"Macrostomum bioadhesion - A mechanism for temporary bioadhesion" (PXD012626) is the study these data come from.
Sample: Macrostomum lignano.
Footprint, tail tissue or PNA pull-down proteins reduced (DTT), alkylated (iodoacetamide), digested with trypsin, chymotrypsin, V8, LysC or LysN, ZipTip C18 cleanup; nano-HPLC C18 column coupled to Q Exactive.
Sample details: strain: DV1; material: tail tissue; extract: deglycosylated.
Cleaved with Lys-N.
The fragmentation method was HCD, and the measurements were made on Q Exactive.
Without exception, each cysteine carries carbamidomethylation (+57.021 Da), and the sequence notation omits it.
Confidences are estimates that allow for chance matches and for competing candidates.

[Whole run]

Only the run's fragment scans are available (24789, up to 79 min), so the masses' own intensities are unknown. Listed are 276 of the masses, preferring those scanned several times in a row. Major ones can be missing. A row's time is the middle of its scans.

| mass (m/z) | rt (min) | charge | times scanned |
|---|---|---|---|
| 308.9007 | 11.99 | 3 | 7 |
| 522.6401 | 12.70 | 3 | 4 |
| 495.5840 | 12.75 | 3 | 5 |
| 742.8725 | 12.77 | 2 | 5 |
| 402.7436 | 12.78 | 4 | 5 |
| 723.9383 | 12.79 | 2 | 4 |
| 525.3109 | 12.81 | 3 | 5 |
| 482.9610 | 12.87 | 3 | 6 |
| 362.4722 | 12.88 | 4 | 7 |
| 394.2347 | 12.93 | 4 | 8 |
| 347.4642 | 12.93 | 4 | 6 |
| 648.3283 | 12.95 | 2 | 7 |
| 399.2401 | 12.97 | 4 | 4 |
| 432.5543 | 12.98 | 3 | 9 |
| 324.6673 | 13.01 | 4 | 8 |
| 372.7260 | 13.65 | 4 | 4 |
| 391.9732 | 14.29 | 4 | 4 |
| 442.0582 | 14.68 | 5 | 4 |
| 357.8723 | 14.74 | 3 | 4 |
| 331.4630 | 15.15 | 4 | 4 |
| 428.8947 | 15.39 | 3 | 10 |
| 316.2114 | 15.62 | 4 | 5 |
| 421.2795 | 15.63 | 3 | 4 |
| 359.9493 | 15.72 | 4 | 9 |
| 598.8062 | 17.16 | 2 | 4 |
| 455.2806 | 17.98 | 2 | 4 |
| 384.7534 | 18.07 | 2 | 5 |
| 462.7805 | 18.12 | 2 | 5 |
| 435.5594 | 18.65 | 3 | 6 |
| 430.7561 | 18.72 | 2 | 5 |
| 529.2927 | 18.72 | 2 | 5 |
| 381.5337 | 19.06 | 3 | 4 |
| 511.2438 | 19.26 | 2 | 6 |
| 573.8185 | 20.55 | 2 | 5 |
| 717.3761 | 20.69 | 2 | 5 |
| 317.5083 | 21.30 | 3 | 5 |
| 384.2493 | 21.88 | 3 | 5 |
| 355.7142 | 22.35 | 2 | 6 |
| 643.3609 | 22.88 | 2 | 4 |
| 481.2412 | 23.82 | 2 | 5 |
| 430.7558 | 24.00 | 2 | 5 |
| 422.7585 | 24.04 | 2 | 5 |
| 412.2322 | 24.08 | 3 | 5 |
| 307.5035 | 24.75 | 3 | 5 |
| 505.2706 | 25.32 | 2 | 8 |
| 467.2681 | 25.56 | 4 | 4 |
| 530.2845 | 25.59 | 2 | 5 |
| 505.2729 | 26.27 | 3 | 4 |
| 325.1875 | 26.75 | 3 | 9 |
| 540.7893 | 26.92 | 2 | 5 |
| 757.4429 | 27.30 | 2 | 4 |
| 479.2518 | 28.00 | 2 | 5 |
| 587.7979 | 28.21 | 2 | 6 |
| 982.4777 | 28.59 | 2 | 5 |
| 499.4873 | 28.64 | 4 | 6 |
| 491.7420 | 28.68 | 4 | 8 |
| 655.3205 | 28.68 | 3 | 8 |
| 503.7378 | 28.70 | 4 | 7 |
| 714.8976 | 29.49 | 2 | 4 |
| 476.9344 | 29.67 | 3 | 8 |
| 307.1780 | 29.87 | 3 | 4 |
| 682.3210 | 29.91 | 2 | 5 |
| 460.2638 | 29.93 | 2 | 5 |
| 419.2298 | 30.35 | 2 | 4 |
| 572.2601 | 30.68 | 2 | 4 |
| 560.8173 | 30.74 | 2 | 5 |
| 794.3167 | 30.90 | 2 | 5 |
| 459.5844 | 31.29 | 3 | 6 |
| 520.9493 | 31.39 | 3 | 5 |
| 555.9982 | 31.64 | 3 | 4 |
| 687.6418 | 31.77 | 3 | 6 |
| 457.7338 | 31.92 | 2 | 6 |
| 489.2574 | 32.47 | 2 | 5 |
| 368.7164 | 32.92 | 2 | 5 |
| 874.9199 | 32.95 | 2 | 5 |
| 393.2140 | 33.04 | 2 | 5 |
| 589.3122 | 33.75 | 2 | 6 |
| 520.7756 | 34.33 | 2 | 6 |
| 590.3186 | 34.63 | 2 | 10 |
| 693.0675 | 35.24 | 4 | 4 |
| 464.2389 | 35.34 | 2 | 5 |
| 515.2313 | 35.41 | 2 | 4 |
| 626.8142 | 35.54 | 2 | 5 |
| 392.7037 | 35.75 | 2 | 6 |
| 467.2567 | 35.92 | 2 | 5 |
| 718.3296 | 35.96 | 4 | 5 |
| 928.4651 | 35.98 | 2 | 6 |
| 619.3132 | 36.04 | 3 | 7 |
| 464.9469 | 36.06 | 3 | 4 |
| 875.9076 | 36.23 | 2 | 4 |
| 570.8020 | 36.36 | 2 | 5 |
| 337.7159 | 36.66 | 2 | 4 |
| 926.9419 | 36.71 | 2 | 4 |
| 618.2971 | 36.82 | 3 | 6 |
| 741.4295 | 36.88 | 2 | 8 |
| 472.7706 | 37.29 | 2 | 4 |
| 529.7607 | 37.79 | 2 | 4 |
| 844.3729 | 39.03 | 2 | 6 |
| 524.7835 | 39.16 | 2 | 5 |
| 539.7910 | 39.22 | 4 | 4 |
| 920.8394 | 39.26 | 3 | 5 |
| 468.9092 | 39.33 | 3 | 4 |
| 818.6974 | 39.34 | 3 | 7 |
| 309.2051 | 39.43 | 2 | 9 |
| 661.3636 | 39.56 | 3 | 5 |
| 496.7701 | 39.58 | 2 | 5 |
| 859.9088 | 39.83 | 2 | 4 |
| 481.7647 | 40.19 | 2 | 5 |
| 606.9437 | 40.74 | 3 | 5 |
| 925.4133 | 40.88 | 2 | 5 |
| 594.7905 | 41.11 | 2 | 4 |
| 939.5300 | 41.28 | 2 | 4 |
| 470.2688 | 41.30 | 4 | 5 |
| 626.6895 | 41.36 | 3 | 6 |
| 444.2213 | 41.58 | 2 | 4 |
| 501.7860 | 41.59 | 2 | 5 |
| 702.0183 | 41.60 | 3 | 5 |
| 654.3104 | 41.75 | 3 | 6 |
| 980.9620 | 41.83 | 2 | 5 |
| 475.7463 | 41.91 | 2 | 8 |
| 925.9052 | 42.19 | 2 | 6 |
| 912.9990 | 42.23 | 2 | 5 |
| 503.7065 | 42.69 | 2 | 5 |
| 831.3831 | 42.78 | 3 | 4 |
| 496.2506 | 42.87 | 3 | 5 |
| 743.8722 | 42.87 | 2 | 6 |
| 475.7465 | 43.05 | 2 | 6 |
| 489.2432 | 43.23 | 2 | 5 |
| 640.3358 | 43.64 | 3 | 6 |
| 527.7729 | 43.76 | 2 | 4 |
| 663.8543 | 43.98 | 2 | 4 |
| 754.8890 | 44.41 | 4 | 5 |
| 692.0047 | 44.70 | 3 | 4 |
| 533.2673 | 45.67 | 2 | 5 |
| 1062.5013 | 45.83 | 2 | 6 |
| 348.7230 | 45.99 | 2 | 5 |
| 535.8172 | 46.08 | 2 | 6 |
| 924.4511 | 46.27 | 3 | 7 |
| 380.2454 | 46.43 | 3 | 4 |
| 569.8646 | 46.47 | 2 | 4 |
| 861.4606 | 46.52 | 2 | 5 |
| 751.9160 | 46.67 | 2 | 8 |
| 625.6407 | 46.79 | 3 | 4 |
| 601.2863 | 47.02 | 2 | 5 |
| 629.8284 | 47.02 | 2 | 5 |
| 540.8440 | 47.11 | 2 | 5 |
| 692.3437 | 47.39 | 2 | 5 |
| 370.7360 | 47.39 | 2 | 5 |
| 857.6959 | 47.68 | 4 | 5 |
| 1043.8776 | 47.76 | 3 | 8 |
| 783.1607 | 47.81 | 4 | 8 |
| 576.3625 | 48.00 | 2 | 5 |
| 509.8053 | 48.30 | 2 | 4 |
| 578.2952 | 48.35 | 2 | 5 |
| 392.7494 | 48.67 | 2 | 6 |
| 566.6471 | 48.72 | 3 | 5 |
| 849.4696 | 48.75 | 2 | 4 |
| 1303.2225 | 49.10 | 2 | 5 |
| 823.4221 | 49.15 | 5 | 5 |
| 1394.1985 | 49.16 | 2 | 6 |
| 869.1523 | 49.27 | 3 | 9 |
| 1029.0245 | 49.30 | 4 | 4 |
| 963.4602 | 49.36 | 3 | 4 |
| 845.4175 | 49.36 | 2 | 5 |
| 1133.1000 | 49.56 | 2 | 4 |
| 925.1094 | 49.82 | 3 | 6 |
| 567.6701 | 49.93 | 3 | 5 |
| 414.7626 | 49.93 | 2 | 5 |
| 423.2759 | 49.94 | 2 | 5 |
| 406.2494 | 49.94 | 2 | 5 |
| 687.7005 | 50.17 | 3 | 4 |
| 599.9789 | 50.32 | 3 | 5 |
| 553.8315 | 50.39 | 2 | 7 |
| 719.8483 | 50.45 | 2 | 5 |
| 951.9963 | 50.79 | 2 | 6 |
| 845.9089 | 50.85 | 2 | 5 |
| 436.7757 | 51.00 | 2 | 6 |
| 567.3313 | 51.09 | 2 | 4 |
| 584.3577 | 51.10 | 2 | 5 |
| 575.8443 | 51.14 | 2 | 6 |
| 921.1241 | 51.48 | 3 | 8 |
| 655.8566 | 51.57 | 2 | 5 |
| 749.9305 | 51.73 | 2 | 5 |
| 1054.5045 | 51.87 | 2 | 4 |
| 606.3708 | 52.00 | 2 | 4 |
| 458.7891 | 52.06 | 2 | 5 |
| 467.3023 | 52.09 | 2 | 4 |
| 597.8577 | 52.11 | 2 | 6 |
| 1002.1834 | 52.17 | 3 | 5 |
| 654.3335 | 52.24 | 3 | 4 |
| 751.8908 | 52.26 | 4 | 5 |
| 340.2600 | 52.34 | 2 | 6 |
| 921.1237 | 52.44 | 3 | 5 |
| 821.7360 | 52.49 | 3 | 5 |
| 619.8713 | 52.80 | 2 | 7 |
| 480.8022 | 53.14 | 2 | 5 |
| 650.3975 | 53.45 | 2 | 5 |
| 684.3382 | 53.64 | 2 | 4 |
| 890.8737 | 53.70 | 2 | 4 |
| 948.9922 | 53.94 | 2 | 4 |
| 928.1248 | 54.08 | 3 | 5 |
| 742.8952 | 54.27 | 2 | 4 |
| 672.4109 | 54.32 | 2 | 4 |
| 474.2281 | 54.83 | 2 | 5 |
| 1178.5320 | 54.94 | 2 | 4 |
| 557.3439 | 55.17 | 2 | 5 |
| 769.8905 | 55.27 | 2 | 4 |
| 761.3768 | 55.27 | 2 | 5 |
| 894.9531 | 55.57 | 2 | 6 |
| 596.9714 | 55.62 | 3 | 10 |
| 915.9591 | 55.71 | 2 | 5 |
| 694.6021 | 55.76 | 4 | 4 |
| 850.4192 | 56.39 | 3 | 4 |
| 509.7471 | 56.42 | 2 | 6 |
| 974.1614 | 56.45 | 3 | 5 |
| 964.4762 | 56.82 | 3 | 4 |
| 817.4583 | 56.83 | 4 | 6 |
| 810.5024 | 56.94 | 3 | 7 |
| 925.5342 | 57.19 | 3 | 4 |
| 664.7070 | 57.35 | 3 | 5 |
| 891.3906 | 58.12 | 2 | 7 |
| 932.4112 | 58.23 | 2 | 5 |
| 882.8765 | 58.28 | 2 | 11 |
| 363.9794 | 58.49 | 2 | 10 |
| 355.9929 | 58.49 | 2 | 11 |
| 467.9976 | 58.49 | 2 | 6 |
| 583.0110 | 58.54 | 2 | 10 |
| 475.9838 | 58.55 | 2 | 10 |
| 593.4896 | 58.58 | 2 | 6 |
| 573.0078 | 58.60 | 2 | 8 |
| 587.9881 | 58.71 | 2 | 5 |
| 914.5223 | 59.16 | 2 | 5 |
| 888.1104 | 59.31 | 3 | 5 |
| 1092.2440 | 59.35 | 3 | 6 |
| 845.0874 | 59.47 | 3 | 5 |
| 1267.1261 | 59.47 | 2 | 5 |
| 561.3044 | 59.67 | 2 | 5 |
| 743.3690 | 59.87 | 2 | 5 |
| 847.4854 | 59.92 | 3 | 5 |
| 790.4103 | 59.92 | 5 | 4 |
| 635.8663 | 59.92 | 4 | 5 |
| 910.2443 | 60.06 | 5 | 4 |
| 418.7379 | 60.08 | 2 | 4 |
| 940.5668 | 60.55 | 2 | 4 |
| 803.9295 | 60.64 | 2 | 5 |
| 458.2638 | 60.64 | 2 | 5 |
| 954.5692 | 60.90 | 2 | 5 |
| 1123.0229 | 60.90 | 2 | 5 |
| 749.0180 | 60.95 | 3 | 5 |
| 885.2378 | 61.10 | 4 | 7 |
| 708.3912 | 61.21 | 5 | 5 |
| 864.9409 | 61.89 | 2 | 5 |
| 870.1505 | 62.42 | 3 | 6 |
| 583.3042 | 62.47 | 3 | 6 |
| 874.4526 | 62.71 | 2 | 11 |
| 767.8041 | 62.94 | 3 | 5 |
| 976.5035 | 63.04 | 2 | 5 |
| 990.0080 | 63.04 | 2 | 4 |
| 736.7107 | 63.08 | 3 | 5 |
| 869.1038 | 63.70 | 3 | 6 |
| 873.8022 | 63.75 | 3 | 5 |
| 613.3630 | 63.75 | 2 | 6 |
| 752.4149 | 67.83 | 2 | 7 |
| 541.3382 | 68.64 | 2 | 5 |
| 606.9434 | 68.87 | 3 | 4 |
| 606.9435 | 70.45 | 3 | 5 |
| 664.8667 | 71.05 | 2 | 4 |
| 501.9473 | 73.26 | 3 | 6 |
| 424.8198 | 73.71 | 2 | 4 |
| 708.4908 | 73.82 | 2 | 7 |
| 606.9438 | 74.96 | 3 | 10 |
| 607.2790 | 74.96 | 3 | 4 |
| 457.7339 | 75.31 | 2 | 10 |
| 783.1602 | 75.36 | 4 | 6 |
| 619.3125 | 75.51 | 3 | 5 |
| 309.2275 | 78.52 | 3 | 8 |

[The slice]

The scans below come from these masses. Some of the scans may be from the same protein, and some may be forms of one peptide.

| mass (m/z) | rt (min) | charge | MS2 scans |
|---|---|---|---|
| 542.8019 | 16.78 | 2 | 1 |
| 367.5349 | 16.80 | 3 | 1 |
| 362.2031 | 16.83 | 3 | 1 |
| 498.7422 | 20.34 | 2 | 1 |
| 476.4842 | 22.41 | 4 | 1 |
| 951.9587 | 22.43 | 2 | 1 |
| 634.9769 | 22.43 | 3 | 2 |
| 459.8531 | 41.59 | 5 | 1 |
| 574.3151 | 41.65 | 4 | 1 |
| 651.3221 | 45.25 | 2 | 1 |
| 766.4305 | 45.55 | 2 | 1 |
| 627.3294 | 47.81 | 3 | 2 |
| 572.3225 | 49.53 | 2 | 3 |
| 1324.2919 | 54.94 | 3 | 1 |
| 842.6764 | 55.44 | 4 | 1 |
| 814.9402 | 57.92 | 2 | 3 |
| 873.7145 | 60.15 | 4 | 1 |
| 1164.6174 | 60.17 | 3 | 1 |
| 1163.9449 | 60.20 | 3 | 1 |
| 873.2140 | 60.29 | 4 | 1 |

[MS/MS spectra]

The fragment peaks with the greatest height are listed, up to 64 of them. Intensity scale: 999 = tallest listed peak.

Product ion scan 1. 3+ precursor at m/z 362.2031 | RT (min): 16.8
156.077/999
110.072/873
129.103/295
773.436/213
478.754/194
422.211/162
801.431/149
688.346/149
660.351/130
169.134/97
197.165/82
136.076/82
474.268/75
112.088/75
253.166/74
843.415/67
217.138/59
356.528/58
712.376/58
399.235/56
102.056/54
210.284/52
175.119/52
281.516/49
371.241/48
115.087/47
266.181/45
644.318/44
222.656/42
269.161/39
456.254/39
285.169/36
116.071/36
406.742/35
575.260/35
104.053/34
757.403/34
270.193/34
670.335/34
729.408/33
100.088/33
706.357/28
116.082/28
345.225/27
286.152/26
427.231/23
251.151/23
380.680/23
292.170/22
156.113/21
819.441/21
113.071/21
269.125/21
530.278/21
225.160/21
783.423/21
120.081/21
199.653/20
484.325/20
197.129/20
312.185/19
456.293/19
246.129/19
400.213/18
Peaks accounted for:
y1	156.077
y2	269.161
y4	427.231
y5²⁺	292.170
y6	712.376
y7	843.415
y7²⁺	422.211
y8²⁺	478.754
y2-H2O	251.151
b2-NH3	225.160
b7-NH3²⁺	400.213
p-NH3³⁺	356.528
int(ER)	286.152
int(LMER)	530.278
imm E	102.056
imm M	104.053
imm H	110.072
imm R-NH3	112.088
Sequence: KLMERGTLH 0.99

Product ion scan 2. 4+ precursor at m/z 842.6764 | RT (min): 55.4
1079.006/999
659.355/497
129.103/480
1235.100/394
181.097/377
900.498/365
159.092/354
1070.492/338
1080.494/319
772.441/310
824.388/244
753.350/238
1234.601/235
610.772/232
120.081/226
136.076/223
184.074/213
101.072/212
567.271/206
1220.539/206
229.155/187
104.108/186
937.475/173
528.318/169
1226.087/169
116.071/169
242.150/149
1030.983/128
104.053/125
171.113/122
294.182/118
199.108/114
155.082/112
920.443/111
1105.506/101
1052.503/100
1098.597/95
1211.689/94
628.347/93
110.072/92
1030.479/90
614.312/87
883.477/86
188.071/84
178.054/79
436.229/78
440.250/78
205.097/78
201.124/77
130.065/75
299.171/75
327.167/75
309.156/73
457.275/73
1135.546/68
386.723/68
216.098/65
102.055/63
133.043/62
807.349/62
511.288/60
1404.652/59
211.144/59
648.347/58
Peaks accounted for:
y3	436.229
y4	567.271
y5	753.350
y6	824.388
y7	937.475
y8	1052.503
y15²⁺	920.443
y17²⁺	1030.479
y18²⁺	1079.006
y19²⁺	1135.546
y21²⁺	1234.601
b4	457.275
b5	528.318
b6	659.355
b7	772.441
b7²⁺	386.723
b8	900.498
b10	1098.597
b11	1211.689
y18-NH3²⁺	1070.492
y21-NH3²⁺	1226.087
b3-NH3	327.167
b4-NH3	440.250
b5-NH3	511.288
b8-NH3	883.477
int(PG)	155.082
int(PT-CO)	171.113
int(PT-H2O)	181.097
int(PT)	199.108
int(TV)	201.124
int(LP)	211.144
int(TN)	216.098
int(IQ)	242.150
int(NLA)	299.171
imm Q	101.072
imm M	104.053
imm F	120.081
imm C(cam)	133.043
imm Y	136.076
imm W	159.092
y17²⁺ iso1	1030.983
y21²⁺ iso1	1235.100
Sequence: KTNLAMIQPTLPGYTVRCVGDDIAWMRFN 0.99

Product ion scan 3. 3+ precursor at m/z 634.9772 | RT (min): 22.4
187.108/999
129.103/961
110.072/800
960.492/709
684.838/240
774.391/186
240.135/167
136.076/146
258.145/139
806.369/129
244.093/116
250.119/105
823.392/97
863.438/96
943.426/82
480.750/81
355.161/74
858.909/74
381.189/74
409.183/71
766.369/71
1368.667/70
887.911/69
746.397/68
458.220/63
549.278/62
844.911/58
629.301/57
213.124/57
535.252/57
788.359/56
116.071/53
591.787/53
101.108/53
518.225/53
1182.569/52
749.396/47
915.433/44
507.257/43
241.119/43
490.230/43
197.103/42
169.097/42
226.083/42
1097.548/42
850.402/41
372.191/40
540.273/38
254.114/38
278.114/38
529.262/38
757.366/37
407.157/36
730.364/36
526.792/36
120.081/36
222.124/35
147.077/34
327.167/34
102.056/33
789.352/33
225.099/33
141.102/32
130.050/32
Peaks accounted for:
y2	187.108
y7	749.396
y8	863.438
y9	960.492
y9²⁺	480.750
y10	1097.548
y10²⁺	549.278
y13	1368.667
y13²⁺	684.838
y14²⁺	766.369
y16²⁺	887.911
b2	258.145
b3	372.191
b4	535.252
b7	806.369
b8	943.426
b14²⁺	823.392
b15²⁺	858.909
y2-H2O	169.097
y10-H2O²⁺	540.273
y14-H2O²⁺	757.366
b2-H2O	240.135
b2-NH3	241.119
b3-NH3	355.161
b4-NH3	518.225
b7-H2O	788.359
b15-NH3²⁺	850.402
a1	101.108
a4	507.257
a8	915.433
p-NH3³⁺	629.301
int(SH-CO)	197.103
int(SH)	225.099
int(EN-H2O)	226.083
int(EN)	244.093
int(NY-CO)	250.119
int(NY)	278.114
int(ENY)	407.157
int(PSSH)	409.183
imm E	102.056
imm H	110.072
imm F	120.081
imm Y	136.076
Sequence: KENYPSSHPNSRFTAPA 0.99

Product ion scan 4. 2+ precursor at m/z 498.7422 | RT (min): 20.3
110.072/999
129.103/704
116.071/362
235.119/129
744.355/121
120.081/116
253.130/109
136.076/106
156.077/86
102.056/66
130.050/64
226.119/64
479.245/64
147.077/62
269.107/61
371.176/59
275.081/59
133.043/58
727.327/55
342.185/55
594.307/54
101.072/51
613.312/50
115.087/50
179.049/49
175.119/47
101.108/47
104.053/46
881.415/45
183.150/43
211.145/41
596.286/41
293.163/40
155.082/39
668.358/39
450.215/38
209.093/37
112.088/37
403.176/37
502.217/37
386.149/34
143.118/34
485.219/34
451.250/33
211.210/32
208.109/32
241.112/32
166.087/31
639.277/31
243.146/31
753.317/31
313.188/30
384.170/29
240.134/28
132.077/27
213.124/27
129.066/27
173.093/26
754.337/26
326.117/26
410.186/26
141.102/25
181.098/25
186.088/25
Peaks accounted for:
y1	116.071
y2	253.130
y3	384.170
y5	594.307
y6	754.337
b2	243.146
b3	403.176
b5	613.312
b6	744.355
b7	881.415
y2-H2O	235.119
y4-H2O	479.245
b2-NH3	226.119
b3-NH3	386.149
b5-NH3	596.286
b6-NH3	727.327
a1	101.108
int(PI-CO)	183.150
int(PI)	211.145
int(MH-CO)	241.112
int(MH)	269.107
int(NC)	275.081
int(PIM)	342.185
int(CPI)	371.176
int(NCPI)	485.219
int(CPIM)	502.217
imm M	104.053
imm H	110.072
imm C(cam)	133.043
Sequence: KNCPIMHP 0.99

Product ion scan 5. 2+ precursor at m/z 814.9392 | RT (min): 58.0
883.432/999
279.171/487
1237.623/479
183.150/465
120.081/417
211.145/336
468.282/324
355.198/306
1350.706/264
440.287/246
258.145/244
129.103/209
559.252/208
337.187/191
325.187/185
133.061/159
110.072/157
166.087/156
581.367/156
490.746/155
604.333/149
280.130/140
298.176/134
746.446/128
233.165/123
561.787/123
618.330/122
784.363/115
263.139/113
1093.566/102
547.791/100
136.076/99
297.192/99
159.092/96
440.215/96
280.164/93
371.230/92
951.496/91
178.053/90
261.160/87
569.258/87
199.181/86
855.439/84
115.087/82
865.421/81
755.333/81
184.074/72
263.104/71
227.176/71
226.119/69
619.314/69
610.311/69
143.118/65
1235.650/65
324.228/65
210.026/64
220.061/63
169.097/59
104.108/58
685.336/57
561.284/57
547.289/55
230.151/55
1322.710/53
Peaks accounted for:
y1	166.087
y2	279.171
y7	746.446
b4	559.252
b7	784.363
b8	883.432
b9²⁺	490.746
b10	1093.566
b10²⁺	547.289
b12	1237.623
b12²⁺	619.314
b13	1350.706
y2-H2O	261.160
b8-H2O	865.421
b12-H2O²⁺	610.311
a8	855.439
a13	1322.710
int(PAG)	226.119
int(ISG)	258.145
int(PIS-H2O)	280.164
int(PIS)	298.176
int(PAGV)	325.187
int(PISG)	355.198
int(ISGI)	371.230
int(PISGI)	468.282
int(PISGII)	581.367
imm F	120.081
imm W	159.092
Sequence: KWEDPAGVPISGIIF 0.99

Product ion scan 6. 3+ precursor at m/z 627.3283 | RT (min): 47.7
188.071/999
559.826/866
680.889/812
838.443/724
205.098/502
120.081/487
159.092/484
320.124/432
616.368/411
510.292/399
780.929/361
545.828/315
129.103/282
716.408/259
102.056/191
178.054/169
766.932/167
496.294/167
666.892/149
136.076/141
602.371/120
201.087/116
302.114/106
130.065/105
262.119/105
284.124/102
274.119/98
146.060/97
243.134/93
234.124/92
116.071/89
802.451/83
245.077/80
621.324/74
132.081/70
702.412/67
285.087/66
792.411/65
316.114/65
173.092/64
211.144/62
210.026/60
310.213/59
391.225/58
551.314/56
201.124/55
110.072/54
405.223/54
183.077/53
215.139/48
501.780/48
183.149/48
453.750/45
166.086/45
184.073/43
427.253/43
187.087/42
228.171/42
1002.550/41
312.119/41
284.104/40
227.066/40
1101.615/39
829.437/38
Peaks accounted for:
y1	205.098
y2	320.124
b4	427.253
b8²⁺	405.223
b9²⁺	453.750
b10²⁺	510.292
b11²⁺	559.826
b12²⁺	616.368
b13²⁺	680.889
b14²⁺	716.408
b15²⁺	780.929
b16²⁺	838.443
y1-H2O	187.087
y2-H2O	302.114
b8-NH3	792.411
b10-NH3	1002.550
b10-NH3²⁺	501.780
b11-NH3	1101.615
b11-NH3²⁺	551.314
b16-H2O²⁺	829.437
p-H2O³⁺	621.324
int(EA-CO)	173.092
int(EA-H2O)	183.077
int(PL-CO)	183.149
int(EA)	201.087
int(PL)	211.144
int(IE-CO)	215.139
int(ED-H2O)	227.066
int(IE)	243.134
int(ED)	245.077
int(PEG)	284.124
int(VPL)	310.213
int(AED)	316.114
imm E	102.056
imm W	159.092
Sequence: GGRRPEGVPLVIEAEDW 0.99

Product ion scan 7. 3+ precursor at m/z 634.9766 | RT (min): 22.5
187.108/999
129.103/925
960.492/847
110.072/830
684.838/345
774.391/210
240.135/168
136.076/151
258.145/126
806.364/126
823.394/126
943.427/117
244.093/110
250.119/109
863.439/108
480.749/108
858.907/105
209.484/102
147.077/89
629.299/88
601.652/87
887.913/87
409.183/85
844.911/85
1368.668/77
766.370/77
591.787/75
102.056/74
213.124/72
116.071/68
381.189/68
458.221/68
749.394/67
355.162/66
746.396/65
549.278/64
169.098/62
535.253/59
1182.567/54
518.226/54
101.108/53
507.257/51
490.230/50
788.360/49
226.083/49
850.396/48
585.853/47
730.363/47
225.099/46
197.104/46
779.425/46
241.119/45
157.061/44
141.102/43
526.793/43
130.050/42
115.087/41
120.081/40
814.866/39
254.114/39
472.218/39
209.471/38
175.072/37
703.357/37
The same precursor as scan 3 and at about the same time. The peaks in common include scan 3's y8, y9, y9²⁺, y10²⁺, y13, y13²⁺, y14²⁺ and y16²⁺.
Peaks accounted for:
y2	187.108
y7	749.394
y8	863.439
y9	960.492
y9²⁺	480.749
y10²⁺	549.278
y13	1368.668
y13²⁺	684.838
y14²⁺	766.370
y16²⁺	887.913
b2	258.145
b4	535.253
b7	806.364
b8	943.427
b8²⁺	472.218
b14²⁺	823.394
b15²⁺	858.907
y2-H2O	169.098
b2-H2O	240.135
b2-NH3	241.119
b3-NH3	355.162
b4-NH3	518.226
b7-H2O	788.360
b15-NH3²⁺	850.396
a1	101.108
a4	507.257
p-NH3³⁺	629.299
int(SS-CO)	147.077
int(SS-H2O)	157.061
int(SS)	175.072
int(SH-CO)	197.104
int(SH)	225.099
int(EN-H2O)	226.083
int(EN)	244.093
int(PSSH)	409.183
int(PNSRFT)	703.357
imm E	102.056
imm H	110.072
imm F	120.081
imm Y	136.076
Sequence: KENYPSSHPNSRFTAPA 0.99

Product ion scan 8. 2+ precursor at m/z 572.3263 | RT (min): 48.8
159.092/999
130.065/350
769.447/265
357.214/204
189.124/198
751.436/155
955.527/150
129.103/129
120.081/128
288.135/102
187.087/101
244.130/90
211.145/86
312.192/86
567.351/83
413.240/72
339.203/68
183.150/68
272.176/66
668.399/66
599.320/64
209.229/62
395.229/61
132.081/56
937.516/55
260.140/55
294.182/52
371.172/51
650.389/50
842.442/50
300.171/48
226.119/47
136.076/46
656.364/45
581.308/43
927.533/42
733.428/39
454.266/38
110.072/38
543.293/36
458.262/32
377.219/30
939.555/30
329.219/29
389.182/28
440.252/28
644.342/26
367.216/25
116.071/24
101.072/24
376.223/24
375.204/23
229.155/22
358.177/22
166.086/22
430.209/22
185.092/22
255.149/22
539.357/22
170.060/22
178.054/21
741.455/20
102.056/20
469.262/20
Peaks accounted for:
y2	189.124
y3	375.204
b2	244.130
b3	357.214
b4	454.266
b5	567.351
b6	668.399
b7	769.447
b8	955.527
b2-H2O	226.119
b3-H2O	339.203
b6-H2O	650.389
b7-H2O	751.436
b7-H2O²⁺	376.223
b8-H2O	937.516
b8-H2O²⁺	469.262
a3	329.219
a5	539.357
a7	741.455
a8	927.533
int(IP-CO)	183.150
int(IP)	211.145
int(TW-CO)	260.140
int(WL-CO)	272.176
int(TW)	288.135
int(PIT-H2O)	294.182
int(WL)	300.171
int(PIT)	312.192
int(TTW-H2O)	371.172
int(TTW)	389.182
int(PITT)	413.240
int(PITTW)	599.320
imm W	159.092
Sequence: KDIPITTWLG 0.99

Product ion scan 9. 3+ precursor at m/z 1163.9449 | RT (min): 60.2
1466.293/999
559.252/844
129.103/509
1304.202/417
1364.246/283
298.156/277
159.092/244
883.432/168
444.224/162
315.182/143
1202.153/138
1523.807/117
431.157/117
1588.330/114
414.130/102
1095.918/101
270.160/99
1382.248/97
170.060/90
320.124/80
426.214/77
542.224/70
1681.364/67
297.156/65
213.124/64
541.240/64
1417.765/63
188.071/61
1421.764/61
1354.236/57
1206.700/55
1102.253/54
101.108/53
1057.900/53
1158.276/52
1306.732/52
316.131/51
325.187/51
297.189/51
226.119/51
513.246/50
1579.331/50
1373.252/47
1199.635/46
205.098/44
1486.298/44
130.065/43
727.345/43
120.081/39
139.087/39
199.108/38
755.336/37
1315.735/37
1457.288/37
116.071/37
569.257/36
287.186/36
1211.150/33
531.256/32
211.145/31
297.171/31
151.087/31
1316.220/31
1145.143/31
Peaks accounted for:
y1	205.098
y2	320.124
y24²⁺	1304.202
y26²⁺	1382.248
y27²⁺	1417.765
y28²⁺	1466.293
y29²⁺	1523.807
y30²⁺	1588.330
y31²⁺	1681.364
b2	315.182
b3	444.224
b4	559.252
b6	727.345
b8	883.432
y3-H2O	431.157
y26-H2O²⁺	1373.252
y28-H2O²⁺	1457.288
y30-H2O²⁺	1579.331
b2-H2O	297.171
b2-NH3	298.156
b3-H2O	426.214
b4-H2O	541.240
b4-NH3	542.224
a1	101.108
a2	287.186
a4	531.256
p-NH3³⁺	1158.276
int(PI)	211.145
int(PAG)	226.119
int(WE)	316.131
int(PAGV)	325.187
imm F	120.081
imm W	159.092
Sequence: KWEDPAGVPISGIIFGGRRPEGVPLVIEAEDW 0.90

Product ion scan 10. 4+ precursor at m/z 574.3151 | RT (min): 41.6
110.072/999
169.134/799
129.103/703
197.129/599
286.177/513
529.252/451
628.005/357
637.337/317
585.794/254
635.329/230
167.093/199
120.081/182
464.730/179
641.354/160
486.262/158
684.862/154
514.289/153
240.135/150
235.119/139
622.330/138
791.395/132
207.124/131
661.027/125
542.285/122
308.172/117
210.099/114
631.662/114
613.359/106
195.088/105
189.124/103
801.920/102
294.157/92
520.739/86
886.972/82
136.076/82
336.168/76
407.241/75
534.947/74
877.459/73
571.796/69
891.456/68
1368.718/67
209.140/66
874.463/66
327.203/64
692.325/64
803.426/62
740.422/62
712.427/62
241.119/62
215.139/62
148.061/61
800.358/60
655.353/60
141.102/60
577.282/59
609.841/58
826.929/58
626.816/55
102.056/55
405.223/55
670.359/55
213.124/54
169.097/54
Peaks accounted for:
y2	189.124
y3	286.177
b6	692.325
b7	791.395
b8²⁺	464.730
b9²⁺	529.252
b10²⁺	585.794
b11²⁺	635.329
b12	1368.718
b12²⁺	684.862
b14²⁺	801.920
b14³⁺	534.947
b16²⁺	886.972
b17³⁺	637.337
b18³⁺	670.359
b2-H2O	240.135
b2-NH3	241.119
b9-NH3²⁺	520.739
b10-NH3²⁺	577.282
b11-NH3²⁺	626.816
int(GH-CO)	167.093
int(VP-CO)	169.134
int(GH)	195.088
int(VP)	197.129
int(PH-CO)	207.124
int(PH)	235.119
int(GHV)	294.157
int(HIG)	308.172
int(PHIG)	405.223
int(IGHV)	407.241
int(PHIGH)	542.285
int(PHIGHV)	641.354
imm E	102.056
imm H	110.072
imm F	120.081
Sequence: KESAFEVHEIVVPHIGHVPVA 0.99

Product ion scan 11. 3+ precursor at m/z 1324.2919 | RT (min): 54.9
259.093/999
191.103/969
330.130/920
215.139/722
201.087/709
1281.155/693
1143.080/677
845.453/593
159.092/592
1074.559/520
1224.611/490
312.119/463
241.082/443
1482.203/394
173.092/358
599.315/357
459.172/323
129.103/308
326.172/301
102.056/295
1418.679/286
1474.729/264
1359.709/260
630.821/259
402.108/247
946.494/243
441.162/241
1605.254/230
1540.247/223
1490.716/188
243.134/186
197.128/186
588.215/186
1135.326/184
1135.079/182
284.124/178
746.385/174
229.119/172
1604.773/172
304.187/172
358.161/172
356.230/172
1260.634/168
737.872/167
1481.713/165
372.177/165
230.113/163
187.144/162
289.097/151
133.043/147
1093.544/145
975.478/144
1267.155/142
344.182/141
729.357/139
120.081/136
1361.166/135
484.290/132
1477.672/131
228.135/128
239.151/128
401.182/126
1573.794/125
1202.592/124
Peaks accounted for:
y2	191.103
y3	304.187
b3	356.230
b4	484.290
b5	599.315
b6	746.385
b7	845.453
b8	946.494
b9	1074.559
b10	1260.634
b10²⁺	630.821
b11	1359.709
b12	1474.729
b12²⁺	737.872
b13	1573.794
b18²⁺	1093.544
b19²⁺	1143.080
b20²⁺	1224.611
b21²⁺	1281.155
b22²⁺	1361.166
b23²⁺	1418.679
b25²⁺	1490.716
b26²⁺	1540.247
b27²⁺	1604.773
y2-H2O	173.092
b2-H2O	239.151
b2-H2O²⁺	120.081
b6-NH3	729.357
b25-H2O²⁺	1481.713
b25-NH3²⁺	1482.203
int(IT-CO)	187.144
int(IT-H2O)	197.128
int(EA)	201.087
int(IT)	215.139
int(QV)	228.135
int(VE)	229.119
int(TQ)	230.113
int(EE-H2O)	241.082
int(EI)	243.134
int(EE)	259.093
int(CQ)	289.097
int(EEA-H2O)	312.119
int(EIT-H2O)	326.172
int(EEA)	330.130
int(EIT)	344.182
int(VEE)	358.161
int(EEI)	372.177
int(WVD)	401.182
int(EEAE)	459.172
imm E	102.056
imm C(cam)	133.043
imm W	159.092
Sequence: KQVQDFVTQWVDVCQPRAVYICDGSVEEAEEITA via the M+1 peak 0.99

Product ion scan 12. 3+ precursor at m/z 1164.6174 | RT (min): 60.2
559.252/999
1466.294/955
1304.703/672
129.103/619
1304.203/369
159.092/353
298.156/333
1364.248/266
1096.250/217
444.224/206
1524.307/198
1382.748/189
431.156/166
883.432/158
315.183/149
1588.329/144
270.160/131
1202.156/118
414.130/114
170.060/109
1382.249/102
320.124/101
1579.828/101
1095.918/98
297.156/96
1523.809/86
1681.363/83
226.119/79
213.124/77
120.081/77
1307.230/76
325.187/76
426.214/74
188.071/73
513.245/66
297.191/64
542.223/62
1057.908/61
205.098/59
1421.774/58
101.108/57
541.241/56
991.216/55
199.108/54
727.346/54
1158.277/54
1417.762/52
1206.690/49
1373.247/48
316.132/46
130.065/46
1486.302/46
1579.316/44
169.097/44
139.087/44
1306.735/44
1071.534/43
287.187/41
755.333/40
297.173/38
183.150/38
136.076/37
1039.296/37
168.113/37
Peaks accounted for:
y1	205.098
y2	320.124
y9	1071.534
y24²⁺	1304.203
y26²⁺	1382.249
y27²⁺	1417.762
y28²⁺	1466.294
y29²⁺	1523.809
y30²⁺	1588.329
y31²⁺	1681.363
b2	315.183
b3	444.224
b4	559.252
b6	727.346
b8	883.432
y3-H2O	431.156
y26-H2O²⁺	1373.247
y30-H2O²⁺	1579.316
y30-NH3²⁺	1579.828
b2-H2O	297.173
b2-NH3	298.156
b3-H2O	426.214
b4-H2O	541.241
b4-NH3	542.223
a1	101.108
a2	287.187
p-NH3³⁺	1158.277
int(PA)	169.097
int(PAG)	226.119
int(WE)	316.132
int(PAGV)	325.187
imm F	120.081
imm W	159.092
y24²⁺ iso1	1304.703
y26²⁺ iso1	1382.748
y29²⁺ iso1	1524.307
Sequence: KWEDPAGVPISGIIFGGRRPEGVPLVIEAEDW via the M+2 peak 0.90

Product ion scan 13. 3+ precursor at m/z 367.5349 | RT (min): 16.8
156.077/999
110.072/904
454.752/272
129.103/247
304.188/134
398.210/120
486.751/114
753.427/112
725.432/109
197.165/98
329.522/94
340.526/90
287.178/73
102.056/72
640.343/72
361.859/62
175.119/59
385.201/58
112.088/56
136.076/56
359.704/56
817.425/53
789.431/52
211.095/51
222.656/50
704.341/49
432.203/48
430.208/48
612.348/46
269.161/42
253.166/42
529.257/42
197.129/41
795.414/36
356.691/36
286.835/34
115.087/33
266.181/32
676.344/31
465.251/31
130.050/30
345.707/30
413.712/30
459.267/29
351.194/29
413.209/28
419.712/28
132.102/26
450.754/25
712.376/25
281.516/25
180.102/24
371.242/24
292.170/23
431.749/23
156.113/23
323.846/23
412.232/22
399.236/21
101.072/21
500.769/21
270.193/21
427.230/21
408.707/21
Against scan 1, this peptide measures about 16.00 Da heavier. Recurring here: that scan's y1, y2, y4, y5²⁺ and y6. Shifted by that mass, divided by the ion's charge: scan 1's y7²⁺ to 430.208, y8²⁺ to 486.751.
Peaks accounted for:
y1	156.077
y2	269.161
y4	427.230
y5²⁺	292.170
y6	712.376
y6²⁺	356.691
y7²⁺	430.208
y8²⁺	486.751
y7-CH4SO	795.414
y7-CH4SO²⁺	398.210
y8-CH4SO²⁺	454.752
p-NH3³⁺	361.859
imm E	102.056
imm H	110.072
imm R-NH3	112.088
Sequence: KLM(+15.99)ERGTLH 0.99

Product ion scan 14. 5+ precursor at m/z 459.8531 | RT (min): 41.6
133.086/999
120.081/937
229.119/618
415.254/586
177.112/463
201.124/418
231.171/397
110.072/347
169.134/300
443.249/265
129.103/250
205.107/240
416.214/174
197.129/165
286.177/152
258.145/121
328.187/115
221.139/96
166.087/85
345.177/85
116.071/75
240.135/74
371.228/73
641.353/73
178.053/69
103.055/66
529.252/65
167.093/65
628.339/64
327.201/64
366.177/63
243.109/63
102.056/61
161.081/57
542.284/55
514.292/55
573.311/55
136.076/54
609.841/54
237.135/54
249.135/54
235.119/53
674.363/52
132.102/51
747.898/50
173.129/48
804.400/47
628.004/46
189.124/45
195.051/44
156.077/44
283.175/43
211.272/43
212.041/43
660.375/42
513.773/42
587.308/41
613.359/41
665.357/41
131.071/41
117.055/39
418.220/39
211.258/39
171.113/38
Peaks accounted for:
y2	189.124
y3	286.177
b2	258.145
b3	345.177
b4	416.214
b9²⁺	529.252
y2-H2O	171.113
b2-H2O	240.135
int(EVH)	366.177
int(PHIGH)	542.284
int(PHIGHV)	641.353
imm E	102.056
imm H	110.072
imm F	120.081
Sequence: KESAFEVHEIVVPHIGHVPVA via the M+1 peak 0.90

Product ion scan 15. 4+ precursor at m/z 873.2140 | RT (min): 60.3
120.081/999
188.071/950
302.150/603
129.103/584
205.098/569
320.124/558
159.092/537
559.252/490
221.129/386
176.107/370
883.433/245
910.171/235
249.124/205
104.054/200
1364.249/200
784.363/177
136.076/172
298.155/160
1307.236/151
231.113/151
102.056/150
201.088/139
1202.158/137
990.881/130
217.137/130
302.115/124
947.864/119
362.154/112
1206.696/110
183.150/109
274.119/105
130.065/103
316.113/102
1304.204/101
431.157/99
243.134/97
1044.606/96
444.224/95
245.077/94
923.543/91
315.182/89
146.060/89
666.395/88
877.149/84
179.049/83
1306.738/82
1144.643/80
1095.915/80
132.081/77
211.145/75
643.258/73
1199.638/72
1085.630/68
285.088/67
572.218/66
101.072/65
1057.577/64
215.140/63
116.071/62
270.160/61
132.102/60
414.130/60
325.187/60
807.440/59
The same neutral mass as scan 9, at another charge and at about the same time. Shared peaks include scan 9's b2, b3, b4, b8, y1, y2 and y24²⁺.
Peaks accounted for:
y1	205.098
y2	320.124
y24²⁺	1304.204
b2	315.182
b3	444.224
b4	559.252
b7	784.363
b8	883.433
b25³⁺	877.149
b26³⁺	910.171
b27³⁺	947.864
b28³⁺	990.881
b30³⁺	1057.577
b31³⁺	1095.915
y2-H2O	302.115
y3-H2O	431.157
b2-NH3	298.155
int(PI-CO)	183.150
int(EA)	201.088
int(PI)	211.145
int(IE-CO)	215.140
int(IE)	243.134
int(ED)	245.077
int(AED)	316.113
int(PAGV)	325.187
imm E	102.056
imm F	120.081
imm W	159.092
Sequence: KWEDPAGVPISGIIFGGRRPEGVPLVIEAEDW 0.90

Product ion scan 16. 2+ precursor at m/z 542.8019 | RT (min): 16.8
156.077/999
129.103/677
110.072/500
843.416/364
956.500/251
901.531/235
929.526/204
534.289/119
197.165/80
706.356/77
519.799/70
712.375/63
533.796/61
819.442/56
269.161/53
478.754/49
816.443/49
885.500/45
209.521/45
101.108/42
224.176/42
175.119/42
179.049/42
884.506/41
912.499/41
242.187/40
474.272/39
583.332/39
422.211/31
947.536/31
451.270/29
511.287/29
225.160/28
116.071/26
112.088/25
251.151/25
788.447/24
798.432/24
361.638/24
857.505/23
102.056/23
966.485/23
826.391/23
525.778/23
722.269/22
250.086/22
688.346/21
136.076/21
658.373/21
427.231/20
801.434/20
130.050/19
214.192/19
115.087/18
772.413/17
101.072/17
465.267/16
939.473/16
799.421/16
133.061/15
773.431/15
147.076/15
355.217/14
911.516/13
Same neutral mass as scan 1, at another charge and at about the same time. The peaks in common include that scan's y1, y2, y4, y6, y7, y7²⁺ and y8²⁺.
Peaks accounted for:
y1	156.077
y2	269.161
y4	427.231
y5	583.332
y6	712.375
y7	843.416
y7²⁺	422.211
y8	956.500
y8²⁺	478.754
b2	242.187
b5	658.373
b7	816.443
b8	929.526
b8²⁺	465.267
y2-H2O	251.151
y7-NH3	826.391
y8-NH3	939.473
b2-H2O	224.176
b2-NH3	225.160
b3-H2O	355.217
b7-H2O	798.432
b7-NH3	799.421
b8-H2O	911.516
b8-NH3	912.499
a1	101.108
a2	214.192
a7	788.447
a8	901.531
p-H2O²⁺	533.796
p-NH3²⁺	534.289
imm E	102.056
imm H	110.072
imm R-NH3	112.088
Sequence: KLMERGTLH 0.99

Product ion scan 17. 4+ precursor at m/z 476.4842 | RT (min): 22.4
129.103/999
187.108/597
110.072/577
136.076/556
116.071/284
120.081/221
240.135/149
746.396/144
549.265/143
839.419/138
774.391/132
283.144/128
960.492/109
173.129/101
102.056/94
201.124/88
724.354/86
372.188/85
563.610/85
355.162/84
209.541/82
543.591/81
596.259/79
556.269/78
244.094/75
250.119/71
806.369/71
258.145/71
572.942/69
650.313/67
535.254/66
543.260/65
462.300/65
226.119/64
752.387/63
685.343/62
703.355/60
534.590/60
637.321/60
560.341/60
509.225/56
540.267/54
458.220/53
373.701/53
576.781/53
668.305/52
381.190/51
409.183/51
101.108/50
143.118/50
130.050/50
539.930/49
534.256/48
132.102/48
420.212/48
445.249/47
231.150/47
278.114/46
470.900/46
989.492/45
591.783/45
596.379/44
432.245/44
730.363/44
The same neutral mass as scan 7, at another charge and at about the same time. The peaks in common include that scan's b2, b4, b7, y2 and y9.
Peaks accounted for:
y2	187.108
y9	960.492
b2	258.145
b3	372.188
b4	535.254
b7	806.369
b14³⁺	549.265
b15³⁺	572.942
b2-H2O	240.135
b3-NH3	355.162
a1	101.108
int(PSSH)	409.183
int(PNSRFT)	703.355
imm E	102.056
imm H	110.072
imm F	120.081
imm Y	136.076
Sequence: KENYPSSHPNSRFTAPA 0.90

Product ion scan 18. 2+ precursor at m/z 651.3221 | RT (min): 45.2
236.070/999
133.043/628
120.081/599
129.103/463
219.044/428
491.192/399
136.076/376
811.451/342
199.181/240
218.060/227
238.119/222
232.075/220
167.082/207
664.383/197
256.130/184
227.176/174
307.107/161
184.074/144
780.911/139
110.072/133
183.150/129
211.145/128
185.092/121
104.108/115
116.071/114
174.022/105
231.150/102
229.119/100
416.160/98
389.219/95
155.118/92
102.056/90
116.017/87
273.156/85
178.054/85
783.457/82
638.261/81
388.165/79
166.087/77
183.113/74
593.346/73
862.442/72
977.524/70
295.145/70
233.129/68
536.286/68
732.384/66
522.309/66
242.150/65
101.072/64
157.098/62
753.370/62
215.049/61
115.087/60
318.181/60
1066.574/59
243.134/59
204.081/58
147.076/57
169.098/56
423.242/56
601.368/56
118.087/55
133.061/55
Peaks accounted for:
y2	236.070
y3	307.107
y5	491.192
y6	638.261
b3	423.242
b4	522.309
b5	593.346
b6	664.383
b7	811.451
b10	1066.574
y2-H2O	218.060
b9-H2O	977.524
a7	783.457
int(PSA-H2O)	238.119
int(VAA)	242.150
int(PSA)	256.130
int(FVA)	318.181
int(FVAA)	389.219
int(PSAC)	416.160
imm F	120.081
imm C(cam)	133.043
Sequence: KFFVAAFPSACG 0.99

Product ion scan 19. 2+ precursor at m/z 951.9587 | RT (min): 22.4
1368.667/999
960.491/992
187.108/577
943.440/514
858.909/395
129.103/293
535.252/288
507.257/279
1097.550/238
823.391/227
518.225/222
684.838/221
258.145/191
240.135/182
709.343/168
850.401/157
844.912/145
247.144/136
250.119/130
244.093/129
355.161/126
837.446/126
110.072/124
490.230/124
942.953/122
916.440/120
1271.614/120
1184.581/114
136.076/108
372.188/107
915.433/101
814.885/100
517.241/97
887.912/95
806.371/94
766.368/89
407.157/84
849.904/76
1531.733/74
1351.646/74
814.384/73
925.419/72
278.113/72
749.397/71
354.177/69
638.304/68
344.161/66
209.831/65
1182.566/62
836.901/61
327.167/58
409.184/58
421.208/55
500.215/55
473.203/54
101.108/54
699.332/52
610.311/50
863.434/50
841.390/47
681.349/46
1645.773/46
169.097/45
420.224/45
The same neutral mass as scan 17, at another charge and at about the same time. Recurring here: scan 17's b2, b3, b4, b7, y2 and y9.
Peaks accounted for:
y2	187.108
y7	749.397
y8	863.434
y9	960.491
y10	1097.550
y11	1184.581
y12	1271.614
y13	1368.667
y13²⁺	684.838
y14	1531.733
y14²⁺	766.368
y16²⁺	887.912
b2	258.145
b3	372.188
b4	535.252
b7	806.371
b12²⁺	699.332
b14	1645.773
b14²⁺	823.391
b15²⁺	858.909
y2-H2O	169.097
y13-NH3	1351.646
b2-H2O	240.135
b3-H2O	354.177
b3-NH3	355.161
b4-H2O	517.241
b4-NH3	518.225
b8-H2O	925.419
b14-H2O²⁺	814.384
b14-NH3²⁺	814.885
b15-H2O²⁺	849.904
b15-NH3²⁺	850.401
a1	101.108
a4	507.257
p-H2O²⁺	942.953
int(EN)	244.093
int(NY-CO)	250.119
int(NY)	278.113
int(ENY)	407.157
int(PSSH)	409.184
imm H	110.072
imm Y	136.076
Sequence: KENYPSSHPNSRFTAPA 0.99

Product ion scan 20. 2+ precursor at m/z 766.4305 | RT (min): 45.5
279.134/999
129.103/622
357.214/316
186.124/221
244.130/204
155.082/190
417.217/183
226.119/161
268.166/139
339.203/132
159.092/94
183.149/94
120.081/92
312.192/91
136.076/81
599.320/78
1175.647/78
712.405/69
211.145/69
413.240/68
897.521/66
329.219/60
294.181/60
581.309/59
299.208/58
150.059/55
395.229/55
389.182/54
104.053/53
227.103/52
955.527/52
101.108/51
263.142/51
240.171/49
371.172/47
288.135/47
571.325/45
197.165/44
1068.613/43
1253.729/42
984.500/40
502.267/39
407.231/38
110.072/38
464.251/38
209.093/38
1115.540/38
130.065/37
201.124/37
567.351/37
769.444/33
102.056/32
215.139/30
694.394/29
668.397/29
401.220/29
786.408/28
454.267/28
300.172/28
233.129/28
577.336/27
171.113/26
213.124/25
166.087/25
Relative to scan 8, the neutral mass is about 388.21 Da heavier. The peaks in common include that scan's b2, b3, b4, b5, b6, b7 and b8. Moved by the same mass: scan 8's y2 to 577.336 (y5 here).
Peaks accounted for:
y2	279.134
y3	407.231
y4	464.251
y5	577.336
y10	1175.647
b2	244.130
b3	357.214
b4	454.267
b5	567.351
b6	668.397
b7	769.444
b8	955.527
b9	1068.613
b11	1253.729
b2-H2O	226.119
b2-NH3	227.103
b3-H2O	339.203
a1	101.108
a3	329.219
int(LG)	171.113
int(IP-CO)	183.149
int(GK)	186.124
int(IP)	211.145
int(IT)	215.139
int(TW)	288.135
int(PIT-H2O)	294.181
int(LGK)	299.208
int(WL)	300.172
int(PIT)	312.192
int(TTW-H2O)	371.172
int(TTW)	389.182
int(TWL)	401.220
int(PITT)	413.240
int(ITTW)	502.267
int(PITTW)	599.320
int(PITTWL)	712.405
imm Y	136.076
imm W	159.092
Sequence: KDIPITTWLGKPY 0.99

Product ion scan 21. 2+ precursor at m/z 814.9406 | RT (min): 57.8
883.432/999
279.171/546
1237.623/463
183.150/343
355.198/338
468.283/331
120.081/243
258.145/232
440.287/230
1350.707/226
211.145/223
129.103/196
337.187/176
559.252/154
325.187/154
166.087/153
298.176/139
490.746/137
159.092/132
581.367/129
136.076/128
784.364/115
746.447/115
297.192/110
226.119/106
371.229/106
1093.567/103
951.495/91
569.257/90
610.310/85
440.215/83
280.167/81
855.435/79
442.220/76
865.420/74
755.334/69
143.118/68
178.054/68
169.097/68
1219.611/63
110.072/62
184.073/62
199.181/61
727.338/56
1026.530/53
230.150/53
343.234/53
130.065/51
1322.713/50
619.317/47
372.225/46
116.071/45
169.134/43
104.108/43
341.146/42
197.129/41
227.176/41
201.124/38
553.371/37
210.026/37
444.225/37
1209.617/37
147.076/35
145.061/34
The same precursor as scan 5 and at about the same time. The peaks in common include that scan's b9²⁺, b10, b12, b12²⁺, b13, y1, y2 and y7.
Peaks accounted for:
y1	166.087
y2	279.171
y7	746.447
b3	444.225
b4	559.252
b6	727.338
b7	784.364
b8	883.432
b8²⁺	442.220
b9²⁺	490.746
b10	1093.567
b12	1237.623
b12²⁺	619.317
b13	1350.707
b8-H2O	865.420
b12-H2O	1219.611
b12-H2O²⁺	610.310
a8	855.435
a13	1322.713
int(SG)	145.061
int(PA)	169.097
int(VP-CO)	169.134
int(PI-CO)	183.150
int(VP)	197.129
int(II-CO)	199.181
int(IS)	201.124
int(PI)	211.145
int(PAG)	226.119
int(II)	227.176
int(ISG)	258.145
int(PIS-H2O)	280.167
int(PIS)	298.176
int(PAGV)	325.187
int(DPAG)	341.146
int(PISG)	355.198
int(ISGI)	371.229
int(PISGI)	468.283
int(PISGII)	581.367
imm F	120.081
imm W	159.092
Sequence: KWEDPAGVPISGIIF 0.99

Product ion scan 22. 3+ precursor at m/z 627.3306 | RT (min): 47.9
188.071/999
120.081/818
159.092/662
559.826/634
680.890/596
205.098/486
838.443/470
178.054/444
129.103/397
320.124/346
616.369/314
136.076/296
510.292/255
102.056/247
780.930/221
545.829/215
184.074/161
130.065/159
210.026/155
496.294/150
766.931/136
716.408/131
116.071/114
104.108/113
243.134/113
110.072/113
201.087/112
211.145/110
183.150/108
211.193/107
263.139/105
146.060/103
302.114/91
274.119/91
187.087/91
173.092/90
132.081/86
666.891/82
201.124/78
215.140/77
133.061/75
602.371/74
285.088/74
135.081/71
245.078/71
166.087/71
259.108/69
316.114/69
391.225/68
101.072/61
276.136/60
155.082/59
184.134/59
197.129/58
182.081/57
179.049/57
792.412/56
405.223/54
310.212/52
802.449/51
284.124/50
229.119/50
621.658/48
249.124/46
Same precursor as scan 6 and at about the same time. Shared peaks include that scan's b11²⁺, b12²⁺, b13²⁺, b14²⁺, b15²⁺, b16²⁺, y1 and y2.
Peaks accounted for:
y1	205.098
y2	320.124
b8²⁺	405.223
b10²⁺	510.292
b11²⁺	559.826
b12²⁺	616.369
b13²⁺	680.890
b14²⁺	716.408
b15²⁺	780.930
b16²⁺	838.443
y1-H2O	187.087
y2-H2O	302.114
b8-NH3	792.412
p-NH3³⁺	621.658
int(PEG)	284.124
int(VPL)	310.212
int(AED)	316.114
imm E	102.056
imm W	159.092
Sequence: GGRRPEGVPLVIEAEDW 0.99

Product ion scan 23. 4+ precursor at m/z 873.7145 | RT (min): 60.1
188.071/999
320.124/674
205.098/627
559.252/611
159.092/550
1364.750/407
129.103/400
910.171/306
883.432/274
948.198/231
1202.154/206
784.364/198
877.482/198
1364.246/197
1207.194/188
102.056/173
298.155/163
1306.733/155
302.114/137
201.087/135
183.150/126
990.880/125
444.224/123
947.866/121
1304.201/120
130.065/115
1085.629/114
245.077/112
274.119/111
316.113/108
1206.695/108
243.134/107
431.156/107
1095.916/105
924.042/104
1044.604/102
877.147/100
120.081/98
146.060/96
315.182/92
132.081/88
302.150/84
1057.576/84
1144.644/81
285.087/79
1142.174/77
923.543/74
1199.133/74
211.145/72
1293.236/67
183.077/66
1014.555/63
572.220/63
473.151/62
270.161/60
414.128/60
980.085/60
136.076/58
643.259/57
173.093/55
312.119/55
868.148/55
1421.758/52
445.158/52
Peaks accounted for:
y1	205.098
y2	320.124
y22²⁺	1199.133
y24²⁺	1304.201
b2	315.182
b3	444.224
b4	559.252
b7	784.364
b8	883.432
b25³⁺	877.147
b26²⁺	1364.750
b26³⁺	910.171
b27³⁺	947.866
b28³⁺	990.880
b29³⁺	1014.555
b30³⁺	1057.576
b31³⁺	1095.916
y2-H2O	302.114
y3-H2O	431.156
b2-NH3	298.155
int(EA-CO)	173.093
int(EA-H2O)	183.077
int(PI-CO)	183.150
int(EA)	201.087
int(PI)	211.145
int(IE)	243.134
int(ED)	245.077
int(AED)	316.113
int(EAED)	445.158
imm E	102.056
imm F	120.081
imm W	159.092
b25³⁺ iso1	877.482
b27³⁺ iso1	948.198
Sequence: KWEDPAGVPISGIIFGGRRPEGVPLVIEAEDW via the M+2 peak 0.90

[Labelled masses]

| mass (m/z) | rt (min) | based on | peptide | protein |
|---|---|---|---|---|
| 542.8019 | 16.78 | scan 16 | KLMERGTLH | Uncharacterized protein (A0A267ENW8) |
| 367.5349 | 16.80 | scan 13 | KLM(+15.99)ERGTLH | Uncharacterized protein (A0A267ENW8) |
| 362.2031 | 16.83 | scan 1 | KLMERGTLH | Uncharacterized protein (A0A267ENW8) |
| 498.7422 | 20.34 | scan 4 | KNCPIMHP | Uncharacterized protein (A0A267ENW8) |
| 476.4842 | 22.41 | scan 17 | KENYPSSHPNSRFTAPA | Uncharacterized protein (A0A267ENW8) |
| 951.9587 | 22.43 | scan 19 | KENYPSSHPNSRFTAPA | Uncharacterized protein (A0A267ENW8) |
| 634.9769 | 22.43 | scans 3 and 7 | KENYPSSHPNSRFTAPA | Uncharacterized protein (A0A267ENW8) |
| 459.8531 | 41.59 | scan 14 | KESAFEVHEIVVPHIGHVPVA via the M+1 peak | Uncharacterized protein (A0A267ENW8) |
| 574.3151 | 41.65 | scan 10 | KESAFEVHEIVVPHIGHVPVA | Uncharacterized protein (A0A267ENW8) |
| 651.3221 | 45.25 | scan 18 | KFFVAAFPSACG | Uncharacterized protein (A0A267ENW8) |
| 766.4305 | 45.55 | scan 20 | KDIPITTWLGKPY | Uncharacterized protein (A0A267ENW8) |
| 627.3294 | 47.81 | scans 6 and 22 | GGRRPEGVPLVIEAEDW | Uncharacterized protein (A0A267ENW8) |
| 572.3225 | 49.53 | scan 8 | KDIPITTWLG | Uncharacterized protein (A0A267ENW8) |
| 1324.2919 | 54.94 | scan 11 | KQVQDFVTQWVDVCQPRAVYICDGSVEEAEEITA via the M+1 peak | Uncharacterized protein (A0A267ENW8) |
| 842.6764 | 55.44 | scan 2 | KTNLAMIQPTLPGYTVRCVGDDIAWMRFN | Uncharacterized protein (A0A267ENW8) |
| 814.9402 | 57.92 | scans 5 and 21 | KWEDPAGVPISGIIF | Uncharacterized protein (A0A267ENW8) |
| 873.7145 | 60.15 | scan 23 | KWEDPAGVPISGIIFGGRRPEGVPLVIEAEDW via the M+2 peak | Uncharacterized protein (A0A267ENW8) |
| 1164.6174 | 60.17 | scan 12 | KWEDPAGVPISGIIFGGRRPEGVPLVIEAEDW via the M+2 peak | Uncharacterized protein (A0A267ENW8) |
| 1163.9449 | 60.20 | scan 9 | KWEDPAGVPISGIIFGGRRPEGVPLVIEAEDW | Uncharacterized protein (A0A267ENW8) |
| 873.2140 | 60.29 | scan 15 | KWEDPAGVPISGIIFGGRRPEGVPLVIEAEDW | Uncharacterized protein (A0A267ENW8) |

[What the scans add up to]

- Scans 1, 2, 3, 4, 5, 6, 7, 8, 9, 10, 11, 12, 13, 14, 15, 16, 17, 18, 19, 20, 21, 22 and 23: 12 peptides of Uncharacterized protein (BOX15_Mlig007627g1, A0A267ENW8). These scans cover residues 5-25, 34-76, 288-328, 389-401 and 406-462 of its 633 residues.